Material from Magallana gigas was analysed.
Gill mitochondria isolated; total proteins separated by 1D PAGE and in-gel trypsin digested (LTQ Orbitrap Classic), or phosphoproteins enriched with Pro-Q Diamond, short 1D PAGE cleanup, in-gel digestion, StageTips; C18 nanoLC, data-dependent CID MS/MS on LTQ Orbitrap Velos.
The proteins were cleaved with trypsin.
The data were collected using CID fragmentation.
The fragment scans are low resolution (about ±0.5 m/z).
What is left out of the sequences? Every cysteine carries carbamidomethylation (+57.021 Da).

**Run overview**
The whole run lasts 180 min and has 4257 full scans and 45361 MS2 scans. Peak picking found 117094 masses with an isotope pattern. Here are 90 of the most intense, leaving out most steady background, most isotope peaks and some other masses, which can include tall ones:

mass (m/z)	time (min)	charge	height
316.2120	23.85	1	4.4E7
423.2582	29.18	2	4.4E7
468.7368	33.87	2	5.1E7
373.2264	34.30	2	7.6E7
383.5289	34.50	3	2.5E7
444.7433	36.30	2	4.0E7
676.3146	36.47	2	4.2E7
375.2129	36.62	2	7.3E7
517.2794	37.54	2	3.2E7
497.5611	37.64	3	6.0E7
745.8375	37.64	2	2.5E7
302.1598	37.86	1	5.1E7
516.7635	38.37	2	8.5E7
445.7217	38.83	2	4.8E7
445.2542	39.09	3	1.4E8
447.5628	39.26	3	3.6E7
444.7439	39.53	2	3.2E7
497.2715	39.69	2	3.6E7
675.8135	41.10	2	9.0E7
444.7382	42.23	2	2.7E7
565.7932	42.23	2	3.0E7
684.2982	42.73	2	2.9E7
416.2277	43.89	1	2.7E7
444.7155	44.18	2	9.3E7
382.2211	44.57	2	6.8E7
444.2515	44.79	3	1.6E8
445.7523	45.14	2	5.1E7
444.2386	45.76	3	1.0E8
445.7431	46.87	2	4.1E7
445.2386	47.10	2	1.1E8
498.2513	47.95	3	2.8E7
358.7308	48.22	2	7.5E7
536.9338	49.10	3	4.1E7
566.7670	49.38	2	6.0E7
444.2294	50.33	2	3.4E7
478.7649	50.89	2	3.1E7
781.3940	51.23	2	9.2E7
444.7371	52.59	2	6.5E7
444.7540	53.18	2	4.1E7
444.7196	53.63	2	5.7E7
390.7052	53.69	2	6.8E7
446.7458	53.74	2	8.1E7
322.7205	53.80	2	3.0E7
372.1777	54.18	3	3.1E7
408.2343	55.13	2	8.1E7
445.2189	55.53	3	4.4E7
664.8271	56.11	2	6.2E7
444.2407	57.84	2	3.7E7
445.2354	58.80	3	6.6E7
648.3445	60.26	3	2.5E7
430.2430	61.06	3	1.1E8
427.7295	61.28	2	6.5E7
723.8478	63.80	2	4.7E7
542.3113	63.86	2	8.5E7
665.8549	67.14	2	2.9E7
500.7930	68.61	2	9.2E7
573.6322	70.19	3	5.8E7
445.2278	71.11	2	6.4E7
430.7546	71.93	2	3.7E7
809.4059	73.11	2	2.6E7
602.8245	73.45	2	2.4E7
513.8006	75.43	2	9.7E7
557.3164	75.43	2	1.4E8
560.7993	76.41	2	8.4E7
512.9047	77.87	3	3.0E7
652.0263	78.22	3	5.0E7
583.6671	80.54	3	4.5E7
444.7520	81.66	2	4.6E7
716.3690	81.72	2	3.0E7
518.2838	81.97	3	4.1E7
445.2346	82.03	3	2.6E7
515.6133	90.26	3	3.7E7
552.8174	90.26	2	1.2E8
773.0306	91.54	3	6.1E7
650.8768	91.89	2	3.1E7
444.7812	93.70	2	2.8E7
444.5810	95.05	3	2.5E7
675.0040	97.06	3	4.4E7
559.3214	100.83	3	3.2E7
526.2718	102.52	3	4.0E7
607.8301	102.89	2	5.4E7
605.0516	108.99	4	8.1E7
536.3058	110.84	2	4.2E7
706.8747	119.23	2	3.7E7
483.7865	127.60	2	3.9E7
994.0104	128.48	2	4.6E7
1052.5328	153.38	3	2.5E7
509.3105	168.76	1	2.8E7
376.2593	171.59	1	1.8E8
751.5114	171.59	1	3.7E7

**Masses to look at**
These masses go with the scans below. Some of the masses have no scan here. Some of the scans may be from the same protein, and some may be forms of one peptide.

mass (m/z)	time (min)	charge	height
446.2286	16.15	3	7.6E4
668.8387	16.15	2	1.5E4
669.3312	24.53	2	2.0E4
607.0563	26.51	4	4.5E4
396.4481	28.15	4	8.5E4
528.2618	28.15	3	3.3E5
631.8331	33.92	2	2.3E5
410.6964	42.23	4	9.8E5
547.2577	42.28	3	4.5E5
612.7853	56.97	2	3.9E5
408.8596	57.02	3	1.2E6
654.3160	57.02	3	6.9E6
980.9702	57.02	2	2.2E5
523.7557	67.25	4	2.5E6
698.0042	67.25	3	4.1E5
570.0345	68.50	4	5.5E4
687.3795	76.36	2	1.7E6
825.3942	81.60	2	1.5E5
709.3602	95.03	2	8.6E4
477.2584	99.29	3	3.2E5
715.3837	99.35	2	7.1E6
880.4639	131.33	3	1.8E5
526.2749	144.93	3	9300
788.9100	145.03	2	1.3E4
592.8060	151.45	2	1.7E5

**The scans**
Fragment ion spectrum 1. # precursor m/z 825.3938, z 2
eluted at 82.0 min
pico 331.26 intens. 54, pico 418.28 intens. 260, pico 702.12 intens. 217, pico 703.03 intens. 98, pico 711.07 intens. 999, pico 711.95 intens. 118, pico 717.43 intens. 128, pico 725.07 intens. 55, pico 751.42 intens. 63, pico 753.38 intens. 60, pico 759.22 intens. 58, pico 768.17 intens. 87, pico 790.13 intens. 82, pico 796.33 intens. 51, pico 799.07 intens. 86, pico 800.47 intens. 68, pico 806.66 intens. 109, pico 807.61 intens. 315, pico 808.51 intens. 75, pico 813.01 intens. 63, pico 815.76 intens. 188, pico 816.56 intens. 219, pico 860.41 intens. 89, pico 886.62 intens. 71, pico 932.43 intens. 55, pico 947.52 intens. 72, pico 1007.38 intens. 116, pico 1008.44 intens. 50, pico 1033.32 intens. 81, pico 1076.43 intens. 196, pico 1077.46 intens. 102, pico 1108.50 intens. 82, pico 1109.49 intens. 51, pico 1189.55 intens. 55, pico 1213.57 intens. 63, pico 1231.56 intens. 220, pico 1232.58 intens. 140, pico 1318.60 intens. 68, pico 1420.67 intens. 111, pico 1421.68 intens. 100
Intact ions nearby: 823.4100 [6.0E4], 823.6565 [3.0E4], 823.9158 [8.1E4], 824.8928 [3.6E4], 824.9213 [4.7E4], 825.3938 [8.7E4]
Leading candidate: not identified

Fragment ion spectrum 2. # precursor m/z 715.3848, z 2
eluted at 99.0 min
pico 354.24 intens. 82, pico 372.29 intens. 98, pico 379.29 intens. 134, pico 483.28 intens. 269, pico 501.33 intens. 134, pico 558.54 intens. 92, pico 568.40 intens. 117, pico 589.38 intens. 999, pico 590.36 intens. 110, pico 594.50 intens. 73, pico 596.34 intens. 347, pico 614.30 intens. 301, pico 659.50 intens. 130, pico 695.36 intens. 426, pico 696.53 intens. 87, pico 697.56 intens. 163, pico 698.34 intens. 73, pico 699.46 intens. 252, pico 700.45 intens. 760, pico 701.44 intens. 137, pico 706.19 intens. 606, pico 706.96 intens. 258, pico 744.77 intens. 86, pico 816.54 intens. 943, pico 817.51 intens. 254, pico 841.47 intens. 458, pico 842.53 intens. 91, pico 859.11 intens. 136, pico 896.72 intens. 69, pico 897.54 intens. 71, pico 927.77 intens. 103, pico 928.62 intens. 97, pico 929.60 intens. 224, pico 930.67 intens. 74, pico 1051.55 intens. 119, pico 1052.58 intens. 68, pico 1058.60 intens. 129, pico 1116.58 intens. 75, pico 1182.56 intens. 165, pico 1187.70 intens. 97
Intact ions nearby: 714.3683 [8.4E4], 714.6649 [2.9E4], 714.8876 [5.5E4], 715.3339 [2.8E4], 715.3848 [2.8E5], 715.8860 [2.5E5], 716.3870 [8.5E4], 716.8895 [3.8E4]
Leading candidate: ELEEIVQPIMTK 99%
Protein: Endoplasmic reticulum chaperone BIP (GRP78, Q75W49, Magallana gigas)
Explained peaks:
589.38 → y5+
816.54 → y7+
700.45 → y6-NH3+
706.19 → p-H2O++
841.47 → b7+
695.36 → b6-H2O+
596.34 → b5-H2O+
614.30 → b5+
483.28 → b4-H2O+
817.51 → y7+ isotope
699.46 → y6-H2O+
929.60 → y8+
1182.56 → b10+
701.44 → y6-NH3+ isotope
379.29 → y3+
501.33 → b4+
1058.60 → y9+
1051.55 → b9+
590.36 → y5+ isotope
372.29 → b3+
1187.70 → y10+
842.53 → b7+ isotope
696.53 → b6-H2O+ isotope
354.24 → b3-H2O+
930.67 → y8+ isotope
594.50 → y10++
1052.58 → b9+ isotope

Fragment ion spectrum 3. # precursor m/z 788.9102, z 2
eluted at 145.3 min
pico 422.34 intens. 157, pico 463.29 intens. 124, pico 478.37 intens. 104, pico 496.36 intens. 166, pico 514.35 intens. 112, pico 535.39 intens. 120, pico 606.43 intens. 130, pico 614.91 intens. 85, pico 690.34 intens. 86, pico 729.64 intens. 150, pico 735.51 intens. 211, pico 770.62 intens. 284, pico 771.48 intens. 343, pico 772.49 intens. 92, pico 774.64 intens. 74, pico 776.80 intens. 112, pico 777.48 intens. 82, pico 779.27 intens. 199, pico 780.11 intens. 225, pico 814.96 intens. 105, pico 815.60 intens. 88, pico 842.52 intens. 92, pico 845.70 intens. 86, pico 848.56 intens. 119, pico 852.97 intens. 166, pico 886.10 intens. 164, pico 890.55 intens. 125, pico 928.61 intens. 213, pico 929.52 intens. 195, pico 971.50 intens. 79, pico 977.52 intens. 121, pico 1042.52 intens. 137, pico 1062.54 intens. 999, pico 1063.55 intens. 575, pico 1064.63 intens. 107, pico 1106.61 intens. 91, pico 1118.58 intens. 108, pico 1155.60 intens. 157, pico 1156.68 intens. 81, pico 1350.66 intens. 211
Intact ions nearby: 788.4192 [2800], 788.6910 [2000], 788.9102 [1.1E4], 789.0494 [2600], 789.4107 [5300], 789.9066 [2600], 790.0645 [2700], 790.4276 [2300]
Leading candidate: LLDEEEIEALFQK 99%
Protein: EF-hand domain-containing protein (A0A8W8N8A7, Magallana gigas)
Explained peaks:
780.11 → p-H2O++
1350.66 → y11+
735.51 → y6+
422.34 → y3+
1155.60 → b10+
1042.52 → b9+
606.43 → y5+
977.52 → y8+
535.39 → y4+
848.56 → y7+
842.52 → b7+
1106.61 → y9+
1156.68 → b10+ isotope
971.50 → b8+

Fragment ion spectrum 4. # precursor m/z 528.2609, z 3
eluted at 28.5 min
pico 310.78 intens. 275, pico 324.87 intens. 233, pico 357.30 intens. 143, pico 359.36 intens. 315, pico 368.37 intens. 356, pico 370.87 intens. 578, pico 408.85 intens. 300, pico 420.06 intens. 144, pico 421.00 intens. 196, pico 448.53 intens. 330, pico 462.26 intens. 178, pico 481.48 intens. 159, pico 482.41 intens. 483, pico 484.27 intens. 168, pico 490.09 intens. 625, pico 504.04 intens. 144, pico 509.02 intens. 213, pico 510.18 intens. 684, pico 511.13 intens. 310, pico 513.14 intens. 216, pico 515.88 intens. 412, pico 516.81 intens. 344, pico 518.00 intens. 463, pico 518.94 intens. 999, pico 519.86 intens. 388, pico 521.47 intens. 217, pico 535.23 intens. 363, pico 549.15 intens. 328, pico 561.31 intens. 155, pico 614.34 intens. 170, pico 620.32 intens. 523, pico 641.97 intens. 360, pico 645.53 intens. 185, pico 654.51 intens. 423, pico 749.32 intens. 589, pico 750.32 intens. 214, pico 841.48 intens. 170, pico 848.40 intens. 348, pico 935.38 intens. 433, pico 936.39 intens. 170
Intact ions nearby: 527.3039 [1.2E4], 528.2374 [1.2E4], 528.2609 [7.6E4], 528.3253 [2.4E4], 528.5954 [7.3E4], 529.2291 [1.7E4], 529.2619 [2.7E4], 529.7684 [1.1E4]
Leading candidate: N[Deamidated]GKPHISVEASGEEK 90%
Protein: Endoplasmic reticulum chaperone BIP (GRP78, Q75W49, Magallana gigas)
Explained peaks:
490.09 → y14+++
749.32 → y7+
620.32 → y6+
482.41 → b9++
518.00 → b10++
935.38 → y9+
654.51 → b13++
535.23 → b5+
641.97 → y12++
368.37 → b7++
848.40 → y8+
549.15 → y5+
310.78 → y6++
324.87 → b6++
750.32 → y7+ isotope
645.53 → b13-H2O++
462.26 → y4+
936.39 → y9+ isotope
561.31 → b11++

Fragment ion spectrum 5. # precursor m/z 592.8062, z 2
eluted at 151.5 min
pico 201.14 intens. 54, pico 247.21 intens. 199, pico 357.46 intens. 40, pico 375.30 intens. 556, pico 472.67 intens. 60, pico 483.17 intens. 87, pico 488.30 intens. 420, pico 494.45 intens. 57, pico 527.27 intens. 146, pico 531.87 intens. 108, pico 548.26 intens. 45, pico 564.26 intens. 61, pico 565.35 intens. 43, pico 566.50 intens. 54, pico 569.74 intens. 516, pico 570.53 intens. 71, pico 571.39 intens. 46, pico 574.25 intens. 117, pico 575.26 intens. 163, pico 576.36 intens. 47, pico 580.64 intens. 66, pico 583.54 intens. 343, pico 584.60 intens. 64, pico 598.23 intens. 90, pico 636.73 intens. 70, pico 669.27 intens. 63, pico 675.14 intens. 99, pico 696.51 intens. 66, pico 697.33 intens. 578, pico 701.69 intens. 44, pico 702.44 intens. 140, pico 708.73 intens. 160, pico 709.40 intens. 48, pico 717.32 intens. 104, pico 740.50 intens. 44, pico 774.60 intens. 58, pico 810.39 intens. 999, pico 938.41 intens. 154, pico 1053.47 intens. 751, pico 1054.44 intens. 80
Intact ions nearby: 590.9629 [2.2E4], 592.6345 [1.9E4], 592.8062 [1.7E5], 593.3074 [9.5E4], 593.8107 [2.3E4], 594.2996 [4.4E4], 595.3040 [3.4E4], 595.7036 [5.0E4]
Leading candidate: [Gln->pyro-Glu]-QELEDVIKDI 99%
Protein: Proteasome subunit alpha type (A0A8W8LRN8, Magallana gigas)
Explained peaks:
810.39 → b7+
1053.47 → b9+
697.33 → b6+
375.30 → y3+
488.30 → y4+
583.54 → p-H2O++
247.21 → y2+
938.41 → b8+
527.27 → b9++
702.44 → y6+
598.23 → b5+
483.17 → b4+
1054.44 → b9+ isotope
669.27 → a6+
472.67 → y8++

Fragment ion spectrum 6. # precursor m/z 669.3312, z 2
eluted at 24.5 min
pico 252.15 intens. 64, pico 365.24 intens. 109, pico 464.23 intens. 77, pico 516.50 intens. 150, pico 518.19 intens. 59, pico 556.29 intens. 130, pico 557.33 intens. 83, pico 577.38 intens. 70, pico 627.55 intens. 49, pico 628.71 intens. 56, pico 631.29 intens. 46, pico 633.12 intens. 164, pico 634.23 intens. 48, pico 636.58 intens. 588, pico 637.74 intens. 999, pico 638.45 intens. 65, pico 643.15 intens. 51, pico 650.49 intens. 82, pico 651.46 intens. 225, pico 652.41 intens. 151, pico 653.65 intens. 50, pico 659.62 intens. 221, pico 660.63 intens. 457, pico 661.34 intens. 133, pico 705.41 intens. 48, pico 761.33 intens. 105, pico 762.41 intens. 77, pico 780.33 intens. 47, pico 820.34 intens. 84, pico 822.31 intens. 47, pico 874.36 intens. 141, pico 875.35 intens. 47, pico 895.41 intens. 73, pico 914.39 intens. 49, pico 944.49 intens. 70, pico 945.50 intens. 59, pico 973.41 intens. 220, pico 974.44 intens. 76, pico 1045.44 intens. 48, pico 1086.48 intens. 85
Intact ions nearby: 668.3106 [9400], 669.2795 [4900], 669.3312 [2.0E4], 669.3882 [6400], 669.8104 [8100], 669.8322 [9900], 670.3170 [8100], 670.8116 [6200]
Leading candidate: NHIVIQN[Deamidated]DNNR 95%
Protein: Endoplasmic reticulum chaperone BIP (GRP78, Q75W49, Magallana gigas)
Explained peaks:
660.63 → p-H2O++
973.41 → y8+
633.12 → y5+
874.36 → y7+
365.24 → b3+
761.33 → y6+
1086.48 → y9+
820.34 → b7+
464.23 → b4+
974.44 → y8+ isotope
577.38 → b5+
252.15 → b2+
518.19 → y4+
705.41 → b6+
634.23 → y5+ isotope
875.35 → y7+ isotope

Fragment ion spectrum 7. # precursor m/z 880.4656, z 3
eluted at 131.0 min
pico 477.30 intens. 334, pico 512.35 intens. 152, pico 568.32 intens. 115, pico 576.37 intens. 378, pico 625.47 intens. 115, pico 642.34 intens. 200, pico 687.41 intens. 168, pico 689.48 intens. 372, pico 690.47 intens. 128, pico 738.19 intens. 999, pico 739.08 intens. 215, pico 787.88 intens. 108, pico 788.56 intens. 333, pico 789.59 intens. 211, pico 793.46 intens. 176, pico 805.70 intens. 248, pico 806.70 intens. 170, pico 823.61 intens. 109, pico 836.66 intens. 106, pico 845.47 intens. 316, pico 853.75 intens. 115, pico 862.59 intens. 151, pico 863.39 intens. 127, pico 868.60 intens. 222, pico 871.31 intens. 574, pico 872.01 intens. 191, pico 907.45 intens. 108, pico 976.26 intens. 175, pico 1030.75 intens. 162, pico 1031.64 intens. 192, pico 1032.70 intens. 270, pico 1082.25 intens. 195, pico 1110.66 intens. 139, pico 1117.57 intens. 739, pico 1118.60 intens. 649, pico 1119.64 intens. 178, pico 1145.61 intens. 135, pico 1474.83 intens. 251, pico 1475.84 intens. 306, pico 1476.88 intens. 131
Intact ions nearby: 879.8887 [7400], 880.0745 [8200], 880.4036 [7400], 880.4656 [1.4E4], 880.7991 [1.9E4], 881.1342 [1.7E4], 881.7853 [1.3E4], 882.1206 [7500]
Leading candidate: [Gln->pyro-Glu]-QVLEDADLKKEEIDEIVLVGGSTR 90%
Protein: Endoplasmic reticulum chaperone BIP (GRP78, Q75W49, Magallana gigas)
Explained peaks:
576.37 → y6+
689.48 → y7+
477.30 → y5+
788.56 → y8+
1032.70 → b18++
805.70 → b14++
789.59 → y8+ isotope
1082.25 → b19++
976.26 → b17++
1030.75 → y10+
1110.66 → b20++
1145.61 → y11+
690.47 → y7+ isotope
568.32 → b5+

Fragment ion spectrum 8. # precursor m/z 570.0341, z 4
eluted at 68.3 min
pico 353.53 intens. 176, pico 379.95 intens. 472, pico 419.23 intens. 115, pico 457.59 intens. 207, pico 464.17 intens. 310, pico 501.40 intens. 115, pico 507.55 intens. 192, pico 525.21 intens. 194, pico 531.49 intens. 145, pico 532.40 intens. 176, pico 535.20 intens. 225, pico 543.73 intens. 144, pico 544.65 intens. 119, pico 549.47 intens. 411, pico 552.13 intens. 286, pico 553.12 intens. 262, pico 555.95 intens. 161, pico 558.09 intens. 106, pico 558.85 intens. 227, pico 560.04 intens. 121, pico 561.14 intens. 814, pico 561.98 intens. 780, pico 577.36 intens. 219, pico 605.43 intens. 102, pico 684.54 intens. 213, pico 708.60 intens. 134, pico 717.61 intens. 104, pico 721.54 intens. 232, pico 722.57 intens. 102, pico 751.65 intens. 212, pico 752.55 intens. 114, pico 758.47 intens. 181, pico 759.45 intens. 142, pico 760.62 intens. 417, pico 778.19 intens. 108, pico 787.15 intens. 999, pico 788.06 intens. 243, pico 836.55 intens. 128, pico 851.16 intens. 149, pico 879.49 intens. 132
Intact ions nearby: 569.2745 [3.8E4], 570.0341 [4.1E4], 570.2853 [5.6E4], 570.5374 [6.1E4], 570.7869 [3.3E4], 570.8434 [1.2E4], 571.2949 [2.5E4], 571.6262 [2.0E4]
Leading candidate: NHIVIQN[Deamidated]DNNRLSPEDIER 35% / NHIVIQNDNN[Deamidated]RLSPEDIER 25% / NHIVIQNDN[Deamidated]NRLSPEDIER 20%
The peaks do not settle the modification site.
Protein: Endoplasmic reticulum chaperone BIP (GRP78, Q75W49, Magallana gigas), if the peptide is right
Explained peaks (top candidate):
787.15 → y13++
379.95 → y6++
760.62 → b13++
464.17 → b4+
577.36 → b5+
525.21 → b9++ or y13+++
758.47 → y6+
353.53 → b6++
532.40 → y4+
851.16 → y14++
558.09 → y9++

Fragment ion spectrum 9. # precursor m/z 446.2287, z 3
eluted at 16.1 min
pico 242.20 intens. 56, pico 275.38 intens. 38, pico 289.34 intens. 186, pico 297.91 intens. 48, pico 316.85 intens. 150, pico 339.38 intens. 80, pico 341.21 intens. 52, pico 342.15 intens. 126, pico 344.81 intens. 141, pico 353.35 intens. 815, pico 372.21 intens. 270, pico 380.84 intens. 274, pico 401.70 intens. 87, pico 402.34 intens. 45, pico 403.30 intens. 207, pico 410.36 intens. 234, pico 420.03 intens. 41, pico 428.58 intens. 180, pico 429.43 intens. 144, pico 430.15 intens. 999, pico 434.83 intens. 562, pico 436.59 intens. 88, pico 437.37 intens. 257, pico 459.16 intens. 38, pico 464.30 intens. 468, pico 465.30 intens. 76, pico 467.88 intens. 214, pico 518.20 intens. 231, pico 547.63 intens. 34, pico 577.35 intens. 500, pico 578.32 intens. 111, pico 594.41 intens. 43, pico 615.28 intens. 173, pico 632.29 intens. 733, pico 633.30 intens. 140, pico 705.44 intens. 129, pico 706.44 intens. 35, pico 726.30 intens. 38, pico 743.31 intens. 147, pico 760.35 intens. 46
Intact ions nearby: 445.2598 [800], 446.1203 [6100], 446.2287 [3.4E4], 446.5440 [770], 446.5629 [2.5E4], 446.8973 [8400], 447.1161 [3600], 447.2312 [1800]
Compared with scan 6, this peptide measures about 0.98 Da lighter. The peaks in common include that scan's b4+, b5+, b6+ and y4+.
Leading candidate: NHIVIQNDNNR 99%
Protein: Endoplasmic reticulum chaperone BIP (GRP78, Q75W49, Magallana gigas)
Explained peaks:
353.35 → b6++
632.29 → y5+
577.35 → b5+
464.30 → b4+
380.84 → y6++
437.37 → y7++
410.36 → b7++
518.20 → y4+
467.88 → b8++
403.30 → y3+
289.34 → b5++
615.28 → y5-NH3+
316.85 → y5++
743.31 → y6-NH3+
633.30 → y5+ isotope
705.44 → b6+
578.32 → b5+ isotope
465.30 → b4+ isotope
760.35 → y6+
706.44 → b6+ isotope

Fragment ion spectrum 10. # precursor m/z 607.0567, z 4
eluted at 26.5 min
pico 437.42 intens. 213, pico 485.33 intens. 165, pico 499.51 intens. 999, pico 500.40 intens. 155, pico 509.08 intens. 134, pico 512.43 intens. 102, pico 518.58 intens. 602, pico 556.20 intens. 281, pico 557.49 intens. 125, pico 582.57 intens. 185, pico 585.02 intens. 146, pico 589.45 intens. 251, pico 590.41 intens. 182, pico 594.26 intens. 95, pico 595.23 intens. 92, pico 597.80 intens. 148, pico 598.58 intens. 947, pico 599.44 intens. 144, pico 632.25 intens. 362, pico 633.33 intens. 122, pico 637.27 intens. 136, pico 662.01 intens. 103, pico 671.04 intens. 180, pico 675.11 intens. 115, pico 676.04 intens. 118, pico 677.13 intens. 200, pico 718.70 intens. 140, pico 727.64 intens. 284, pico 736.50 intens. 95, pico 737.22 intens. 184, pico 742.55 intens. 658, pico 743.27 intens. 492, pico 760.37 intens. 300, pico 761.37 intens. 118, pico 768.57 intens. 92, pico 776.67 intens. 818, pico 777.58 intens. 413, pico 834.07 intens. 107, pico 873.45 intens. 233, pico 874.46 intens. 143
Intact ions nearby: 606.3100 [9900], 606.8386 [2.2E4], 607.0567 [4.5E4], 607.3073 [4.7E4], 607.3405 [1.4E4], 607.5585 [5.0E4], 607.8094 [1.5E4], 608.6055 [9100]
Compared with scan 9, this peptide measures about 1088.53 Da heavier. The peaks in common include scan 9's y5+, y6+ and y7++.
Leading candidate: VTAEDKGTGTKN[Deamidated]HIVIQNDNNR 70% / VTAEDKGTGTKNHIVIQN[Deamidated]DNNR 5%
The peaks do not settle the modification site.
Protein: Endoplasmic reticulum chaperone BIP (GRP78, Q75W49, Magallana gigas), if the peptide is right
Explained peaks (top candidate):
742.55 → y20+++
518.58 → b15+++ or y4+
632.25 → y5+
760.37 → y6+
727.64 → b14++
873.45 → y7+
437.42 → y7++
671.04 → b13++
874.46 → y7+ isotope
633.33 → y5+ isotope
761.37 → y6+ isotope

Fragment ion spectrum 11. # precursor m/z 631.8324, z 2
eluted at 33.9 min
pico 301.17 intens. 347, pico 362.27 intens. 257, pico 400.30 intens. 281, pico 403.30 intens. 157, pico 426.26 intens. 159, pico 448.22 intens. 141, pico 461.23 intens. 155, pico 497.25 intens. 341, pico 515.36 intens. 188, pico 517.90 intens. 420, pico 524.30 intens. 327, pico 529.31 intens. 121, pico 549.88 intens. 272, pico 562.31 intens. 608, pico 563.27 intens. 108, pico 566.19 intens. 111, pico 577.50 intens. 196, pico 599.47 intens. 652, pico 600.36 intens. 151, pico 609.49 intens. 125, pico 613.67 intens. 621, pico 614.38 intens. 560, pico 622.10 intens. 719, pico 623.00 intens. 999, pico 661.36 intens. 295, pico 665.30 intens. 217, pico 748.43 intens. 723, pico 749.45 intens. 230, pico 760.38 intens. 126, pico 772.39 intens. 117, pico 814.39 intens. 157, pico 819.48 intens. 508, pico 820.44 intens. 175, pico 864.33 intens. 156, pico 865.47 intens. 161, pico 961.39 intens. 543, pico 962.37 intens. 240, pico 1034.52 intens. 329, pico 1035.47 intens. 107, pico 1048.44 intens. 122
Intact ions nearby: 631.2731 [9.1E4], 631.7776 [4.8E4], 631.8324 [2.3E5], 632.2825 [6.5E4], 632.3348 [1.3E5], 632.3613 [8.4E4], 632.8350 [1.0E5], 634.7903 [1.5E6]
Leading candidate: EVSQASVTVTGGK 99%
Protein: SH3 domain-binding glutamic acid-rich-like protein (A0A8W8J2U6, Magallana gigas)
Explained peaks:
623.00 → p-H2O++
748.43 → y8+
562.31 → y6+
819.48 → y9+
517.90 → y11++
497.25 → b5-H2O+
1034.52 → y11+
661.36 → y7+
362.27 → y4+
749.45 → y8+ isotope
515.36 → b5+
820.44 → y9+ isotope
426.26 → b4-H2O+
461.23 → y5+
563.27 → y6+ isotope
1035.47 → y11+ isotope

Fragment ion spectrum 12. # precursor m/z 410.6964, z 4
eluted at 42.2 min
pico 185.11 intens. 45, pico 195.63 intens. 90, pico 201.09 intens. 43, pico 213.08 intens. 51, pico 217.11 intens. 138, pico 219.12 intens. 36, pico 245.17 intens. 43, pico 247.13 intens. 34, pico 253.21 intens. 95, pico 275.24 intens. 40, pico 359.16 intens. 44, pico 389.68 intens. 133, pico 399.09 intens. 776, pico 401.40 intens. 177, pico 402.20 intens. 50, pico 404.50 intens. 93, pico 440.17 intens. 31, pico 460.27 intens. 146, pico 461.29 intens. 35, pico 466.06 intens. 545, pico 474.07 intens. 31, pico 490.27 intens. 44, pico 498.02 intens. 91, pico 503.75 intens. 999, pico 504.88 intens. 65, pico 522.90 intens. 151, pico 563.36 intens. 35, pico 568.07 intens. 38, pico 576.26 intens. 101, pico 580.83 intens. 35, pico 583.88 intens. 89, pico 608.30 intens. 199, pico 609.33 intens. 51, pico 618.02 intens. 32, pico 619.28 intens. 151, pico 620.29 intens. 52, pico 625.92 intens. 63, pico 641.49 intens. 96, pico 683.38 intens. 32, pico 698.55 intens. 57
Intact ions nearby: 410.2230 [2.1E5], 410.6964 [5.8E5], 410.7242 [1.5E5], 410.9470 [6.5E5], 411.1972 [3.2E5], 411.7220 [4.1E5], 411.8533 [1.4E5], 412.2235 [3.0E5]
Leading candidate: MINDAEKFADDDKK 99%
Protein: Endoplasmic reticulum chaperone BIP (GRP78, Q75W49, Magallana gigas)
Explained peaks:
503.75 → y13+++
466.06 → y12+++
217.11 → a2+
389.68 → y10+++
641.49 → y11++
253.21 → y4++
195.63 → y3++
583.88 → y10++
625.92 → b11++
698.55 → y12++
359.16 → b3+
245.17 → b2+
275.24 → y2+
683.38 → b12++
474.07 → b4+

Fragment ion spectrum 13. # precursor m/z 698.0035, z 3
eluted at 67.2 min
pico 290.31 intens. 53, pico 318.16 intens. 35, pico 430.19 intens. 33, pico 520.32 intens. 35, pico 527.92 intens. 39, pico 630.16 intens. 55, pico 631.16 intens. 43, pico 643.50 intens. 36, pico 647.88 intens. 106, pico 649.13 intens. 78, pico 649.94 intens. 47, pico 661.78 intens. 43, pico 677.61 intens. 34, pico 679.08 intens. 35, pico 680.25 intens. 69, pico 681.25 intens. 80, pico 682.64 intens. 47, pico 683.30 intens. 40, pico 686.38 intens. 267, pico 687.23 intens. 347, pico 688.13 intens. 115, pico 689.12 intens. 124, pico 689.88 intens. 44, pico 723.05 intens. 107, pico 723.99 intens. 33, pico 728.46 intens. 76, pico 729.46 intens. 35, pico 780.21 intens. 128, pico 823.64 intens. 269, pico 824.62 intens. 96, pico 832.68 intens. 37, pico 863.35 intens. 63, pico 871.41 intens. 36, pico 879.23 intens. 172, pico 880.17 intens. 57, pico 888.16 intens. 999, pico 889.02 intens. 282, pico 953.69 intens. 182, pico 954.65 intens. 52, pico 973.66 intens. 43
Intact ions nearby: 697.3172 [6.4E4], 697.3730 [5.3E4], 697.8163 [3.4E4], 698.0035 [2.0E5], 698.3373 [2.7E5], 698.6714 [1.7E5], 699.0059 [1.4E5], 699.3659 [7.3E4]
Leading candidate: WMESNADAEVEDLKAQKK 90%
Protein: Endoplasmic reticulum chaperone BIP (GRP78, Q75W49, Magallana gigas)
Explained peaks:
888.16 → y16++
687.23 → y12++
823.64 → y15++
953.69 → y17++
879.23 → y16-H2O++
780.21 → y14++
689.12 → b12++
723.05 → y13++
973.66 → b17++
318.16 → b2+

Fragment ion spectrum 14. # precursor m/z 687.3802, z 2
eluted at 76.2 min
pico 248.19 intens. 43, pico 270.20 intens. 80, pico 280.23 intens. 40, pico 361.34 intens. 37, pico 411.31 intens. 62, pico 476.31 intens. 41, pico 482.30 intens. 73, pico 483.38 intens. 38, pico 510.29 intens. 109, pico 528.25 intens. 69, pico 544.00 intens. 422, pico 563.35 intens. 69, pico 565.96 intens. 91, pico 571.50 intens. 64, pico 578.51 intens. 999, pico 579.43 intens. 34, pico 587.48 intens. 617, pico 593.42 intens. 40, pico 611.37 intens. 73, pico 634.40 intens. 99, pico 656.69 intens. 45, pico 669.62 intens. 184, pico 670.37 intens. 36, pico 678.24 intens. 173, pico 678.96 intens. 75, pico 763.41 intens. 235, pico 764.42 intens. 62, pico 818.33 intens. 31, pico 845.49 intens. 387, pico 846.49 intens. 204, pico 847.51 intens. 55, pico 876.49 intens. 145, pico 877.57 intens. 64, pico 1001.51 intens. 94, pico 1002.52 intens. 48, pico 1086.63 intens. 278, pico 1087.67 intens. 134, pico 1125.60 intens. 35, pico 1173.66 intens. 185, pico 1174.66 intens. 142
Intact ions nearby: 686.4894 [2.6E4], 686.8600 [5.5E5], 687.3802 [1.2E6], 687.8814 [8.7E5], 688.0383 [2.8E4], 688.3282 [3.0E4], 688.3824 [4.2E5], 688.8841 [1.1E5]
Leading candidate: VTSPLIEASSIEK 99%
Protein: Proteasome subunit alpha type (A0A8W8LRN8, Magallana gigas)
Explained peaks:
578.51 → y11-H2O++
587.48 → y11++
544.00 → y10++
1086.63 → y10+
763.41 → y7+
1173.66 → y11+
678.24 → p-H2O++
876.49 → y8+
1174.66 → y11+ isotope
1087.67 → y10+ isotope
634.40 → y6+
270.20 → b3-H2O+
611.37 → b6+
563.35 → y5+
877.57 → y8+ isotope
764.42 → y7+ isotope
476.31 → y4+
593.42 → b6-H2O+

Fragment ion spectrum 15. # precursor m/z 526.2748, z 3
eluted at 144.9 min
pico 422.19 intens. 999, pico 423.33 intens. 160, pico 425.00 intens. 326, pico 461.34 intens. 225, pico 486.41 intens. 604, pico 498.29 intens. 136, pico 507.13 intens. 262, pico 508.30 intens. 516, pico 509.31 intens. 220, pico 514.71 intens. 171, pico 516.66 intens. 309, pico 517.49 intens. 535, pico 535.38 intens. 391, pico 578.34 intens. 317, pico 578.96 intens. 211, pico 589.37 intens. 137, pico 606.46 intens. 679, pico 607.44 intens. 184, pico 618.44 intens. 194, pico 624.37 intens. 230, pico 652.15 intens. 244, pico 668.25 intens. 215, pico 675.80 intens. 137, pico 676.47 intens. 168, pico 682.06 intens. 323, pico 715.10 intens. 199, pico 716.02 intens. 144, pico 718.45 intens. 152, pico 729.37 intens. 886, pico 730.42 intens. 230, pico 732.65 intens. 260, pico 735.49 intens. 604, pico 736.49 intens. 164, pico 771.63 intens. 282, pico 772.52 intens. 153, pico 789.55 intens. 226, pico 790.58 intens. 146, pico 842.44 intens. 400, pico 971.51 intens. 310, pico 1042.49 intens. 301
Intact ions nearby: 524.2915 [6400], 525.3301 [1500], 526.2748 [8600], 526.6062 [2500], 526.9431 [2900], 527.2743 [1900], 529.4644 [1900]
The same neutral mass as scan 3, in a different charge state and at about the same time. Shared peaks include scan 3's b7+, b8+, b9+, y3+, y4+, y5+ and y6+.
Leading candidate: LLDEEEIEALFQK 99%
Protein: EF-hand domain-containing protein (A0A8W8N8A7, Magallana gigas)
Explained peaks:
422.19 → y3+
729.37 → b6+
606.46 → y5+
735.49 → y6+
486.41 → b8++
842.44 → b7+
535.38 → y4+
425.00 → y7++
578.34 → b10++
971.51 → b8+
1042.49 → b9+
732.65 → y12++
652.15 → b11++
730.42 → b6+ isotope
618.44 → y10++
607.44 → y5+ isotope
736.49 → y6+ isotope
423.33 → y3+ isotope
718.45 → y6-NH3+
675.80 → y11++
589.37 → y5-NH3+

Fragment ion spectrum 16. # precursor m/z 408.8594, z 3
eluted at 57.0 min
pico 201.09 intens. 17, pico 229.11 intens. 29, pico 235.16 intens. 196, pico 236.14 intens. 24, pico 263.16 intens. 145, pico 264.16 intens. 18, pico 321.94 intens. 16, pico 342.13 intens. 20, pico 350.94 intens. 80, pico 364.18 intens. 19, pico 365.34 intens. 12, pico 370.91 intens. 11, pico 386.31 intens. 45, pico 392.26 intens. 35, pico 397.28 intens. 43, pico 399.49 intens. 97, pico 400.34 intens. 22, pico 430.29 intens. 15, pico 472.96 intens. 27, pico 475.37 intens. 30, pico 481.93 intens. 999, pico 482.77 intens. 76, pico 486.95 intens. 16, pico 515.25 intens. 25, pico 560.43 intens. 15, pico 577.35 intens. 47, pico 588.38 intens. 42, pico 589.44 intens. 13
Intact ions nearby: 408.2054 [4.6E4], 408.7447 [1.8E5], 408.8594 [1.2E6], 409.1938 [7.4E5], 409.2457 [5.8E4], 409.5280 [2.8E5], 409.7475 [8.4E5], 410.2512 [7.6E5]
Leading candidate: DFFN[Deamidated]GKEPNR 95%
Protein: Endoplasmic reticulum chaperone BIP (GRP78, Q75W49, Magallana gigas)
Explained peaks:
481.93 → y8++
235.16 → a2+
263.16 → b2+
399.49 → y7-H2O++
350.94 → y6++
386.31 → y3+
392.26 → b3-H2O+
515.25 → y4+

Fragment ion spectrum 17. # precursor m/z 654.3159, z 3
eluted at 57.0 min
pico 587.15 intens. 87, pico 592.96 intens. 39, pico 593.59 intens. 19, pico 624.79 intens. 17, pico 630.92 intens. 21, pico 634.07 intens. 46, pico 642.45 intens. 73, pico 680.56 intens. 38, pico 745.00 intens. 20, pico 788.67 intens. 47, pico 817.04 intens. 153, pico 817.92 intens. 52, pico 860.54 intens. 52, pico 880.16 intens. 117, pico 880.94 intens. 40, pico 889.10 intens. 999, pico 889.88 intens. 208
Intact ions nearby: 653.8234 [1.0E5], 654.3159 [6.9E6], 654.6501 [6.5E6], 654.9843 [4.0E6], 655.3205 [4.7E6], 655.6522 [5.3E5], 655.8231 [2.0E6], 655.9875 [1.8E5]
Leading candidate: AIGSGSEGAQQALQDTYHK 90%
Protein: Proteasome subunit alpha type (A0A8W8LRN8, Magallana gigas)
Explained peaks:
889.10 → y17++
817.04 → y15++
880.16 → y17-H2O++
587.15 → y17-H2O+++
860.54 → y16++
788.67 → y14++
680.56 → y12++

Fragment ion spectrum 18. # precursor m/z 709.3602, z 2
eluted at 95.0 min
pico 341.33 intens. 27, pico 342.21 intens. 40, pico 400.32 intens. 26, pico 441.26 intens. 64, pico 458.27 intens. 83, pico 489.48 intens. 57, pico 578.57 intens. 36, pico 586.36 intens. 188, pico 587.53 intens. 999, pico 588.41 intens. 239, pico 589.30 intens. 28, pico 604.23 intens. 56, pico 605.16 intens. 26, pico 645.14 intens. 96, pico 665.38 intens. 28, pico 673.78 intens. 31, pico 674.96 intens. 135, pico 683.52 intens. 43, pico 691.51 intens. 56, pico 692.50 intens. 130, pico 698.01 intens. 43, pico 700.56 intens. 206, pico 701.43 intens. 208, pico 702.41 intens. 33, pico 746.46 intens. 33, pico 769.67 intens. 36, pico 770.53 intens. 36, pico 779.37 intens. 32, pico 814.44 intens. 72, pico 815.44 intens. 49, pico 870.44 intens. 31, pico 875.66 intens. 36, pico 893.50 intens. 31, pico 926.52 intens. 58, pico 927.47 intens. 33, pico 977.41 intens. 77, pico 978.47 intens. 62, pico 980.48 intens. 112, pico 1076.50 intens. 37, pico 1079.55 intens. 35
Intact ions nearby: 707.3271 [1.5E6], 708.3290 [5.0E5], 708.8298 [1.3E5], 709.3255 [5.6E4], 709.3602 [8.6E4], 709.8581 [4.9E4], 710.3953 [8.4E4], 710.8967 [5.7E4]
Leading candidate: [Acetyl]-SDPVYLDKPWR 99%
Protein: Interferon-induced protein 44-like protein (A0A8W8LZ42, Magallana gigas)
Explained peaks:
587.53 → y9++
701.43 → y5+
700.56 → p-H2O++
586.36 → y4+
645.14 → y10++
458.27 → y3+
604.23 → b5+
342.21 → b3+
702.41 → y5+ isotope
605.16 → b5+ isotope

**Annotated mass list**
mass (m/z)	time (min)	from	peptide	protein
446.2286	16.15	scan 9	NHIVIQNDNNR	GRP78
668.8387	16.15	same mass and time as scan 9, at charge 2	NHIVIQNDNNR	GRP78
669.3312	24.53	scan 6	NHIVIQN[Deamidated]DNNR	GRP78
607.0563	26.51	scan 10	VTAEDKGTGTKN[Deamidated]HIVIQNDNNR (uncertain)	GRP78, if the peptide is right
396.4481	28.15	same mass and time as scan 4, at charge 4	N[Deamidated]GKPHISVEASGEEK	GRP78
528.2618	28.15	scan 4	N[Deamidated]GKPHISVEASGEEK	GRP78
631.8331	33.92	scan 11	EVSQASVTVTGGK	SH3 domain-binding glutamic acid-rich-like protein (A0A8W8J2U6)
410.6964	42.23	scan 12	MINDAEKFADDDKK	GRP78
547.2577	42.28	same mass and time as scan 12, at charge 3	MINDAEKFADDDKK	GRP78
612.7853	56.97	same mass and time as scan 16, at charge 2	DFFN[Deamidated]GKEPNR	GRP78
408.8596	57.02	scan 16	DFFN[Deamidated]GKEPNR	GRP78
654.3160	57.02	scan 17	AIGSGSEGAQQALQDTYHK	Proteasome subunit alpha type (A0A8W8LRN8)
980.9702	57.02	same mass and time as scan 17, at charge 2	AIGSGSEGAQQALQDTYHK	Proteasome subunit alpha type (A0A8W8LRN8)
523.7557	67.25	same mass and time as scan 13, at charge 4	WMESNADAEVEDLKAQKK	GRP78
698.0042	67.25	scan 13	WMESNADAEVEDLKAQKK	GRP78
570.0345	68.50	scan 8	NHIVIQN[Deamidated]DNNRLSPEDIER (only a guess)	GRP78, if the peptide is right
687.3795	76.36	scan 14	VTSPLIEASSIEK	Proteasome subunit alpha type (A0A8W8LRN8)
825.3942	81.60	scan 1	unknown	-
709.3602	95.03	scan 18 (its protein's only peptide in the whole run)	[Acetyl]-SDPVYLDKPWR	Interferon-induced protein 44-like protein (A0A8W8LZ42) (rests on one peptide)
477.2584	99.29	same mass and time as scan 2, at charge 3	ELEEIVQPIMTK	GRP78
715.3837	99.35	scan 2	ELEEIVQPIMTK	GRP78
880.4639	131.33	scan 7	[Gln->pyro-Glu]-QVLEDADLKKEEIDEIVLVGGSTR	GRP78
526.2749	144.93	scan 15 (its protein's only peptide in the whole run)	LLDEEEIEALFQK	EF-hand domain-containing protein (A0A8W8N8A7) (rests on one peptide)
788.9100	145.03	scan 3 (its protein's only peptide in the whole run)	LLDEEEIEALFQK	EF-hand domain-containing protein (A0A8W8N8A7) (rests on one peptide)
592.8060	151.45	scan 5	[Gln->pyro-Glu]-QELEDVIKDI	Proteasome subunit alpha type (A0A8W8LRN8)

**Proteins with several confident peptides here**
- Scans 2, 4, 6, 7, 9, 12, 13 and 16: 7 peptides of Endoplasmic reticulum chaperone BIP (GRP78, Q75W49, Magallana gigas). These scans cover residues 129-143, 349-372, 382-391, 527-537, 546-559 and 609-638 of its 661 residues. Scans 8 and 10 may belong here too.
- Scans 5, 14 and 17: 3 peptides of Proteasome subunit alpha type (A0A8W8LRN8, Magallana gigas). These scans cover residues 54-66, 169-187 and 232-241 of its 241 residues.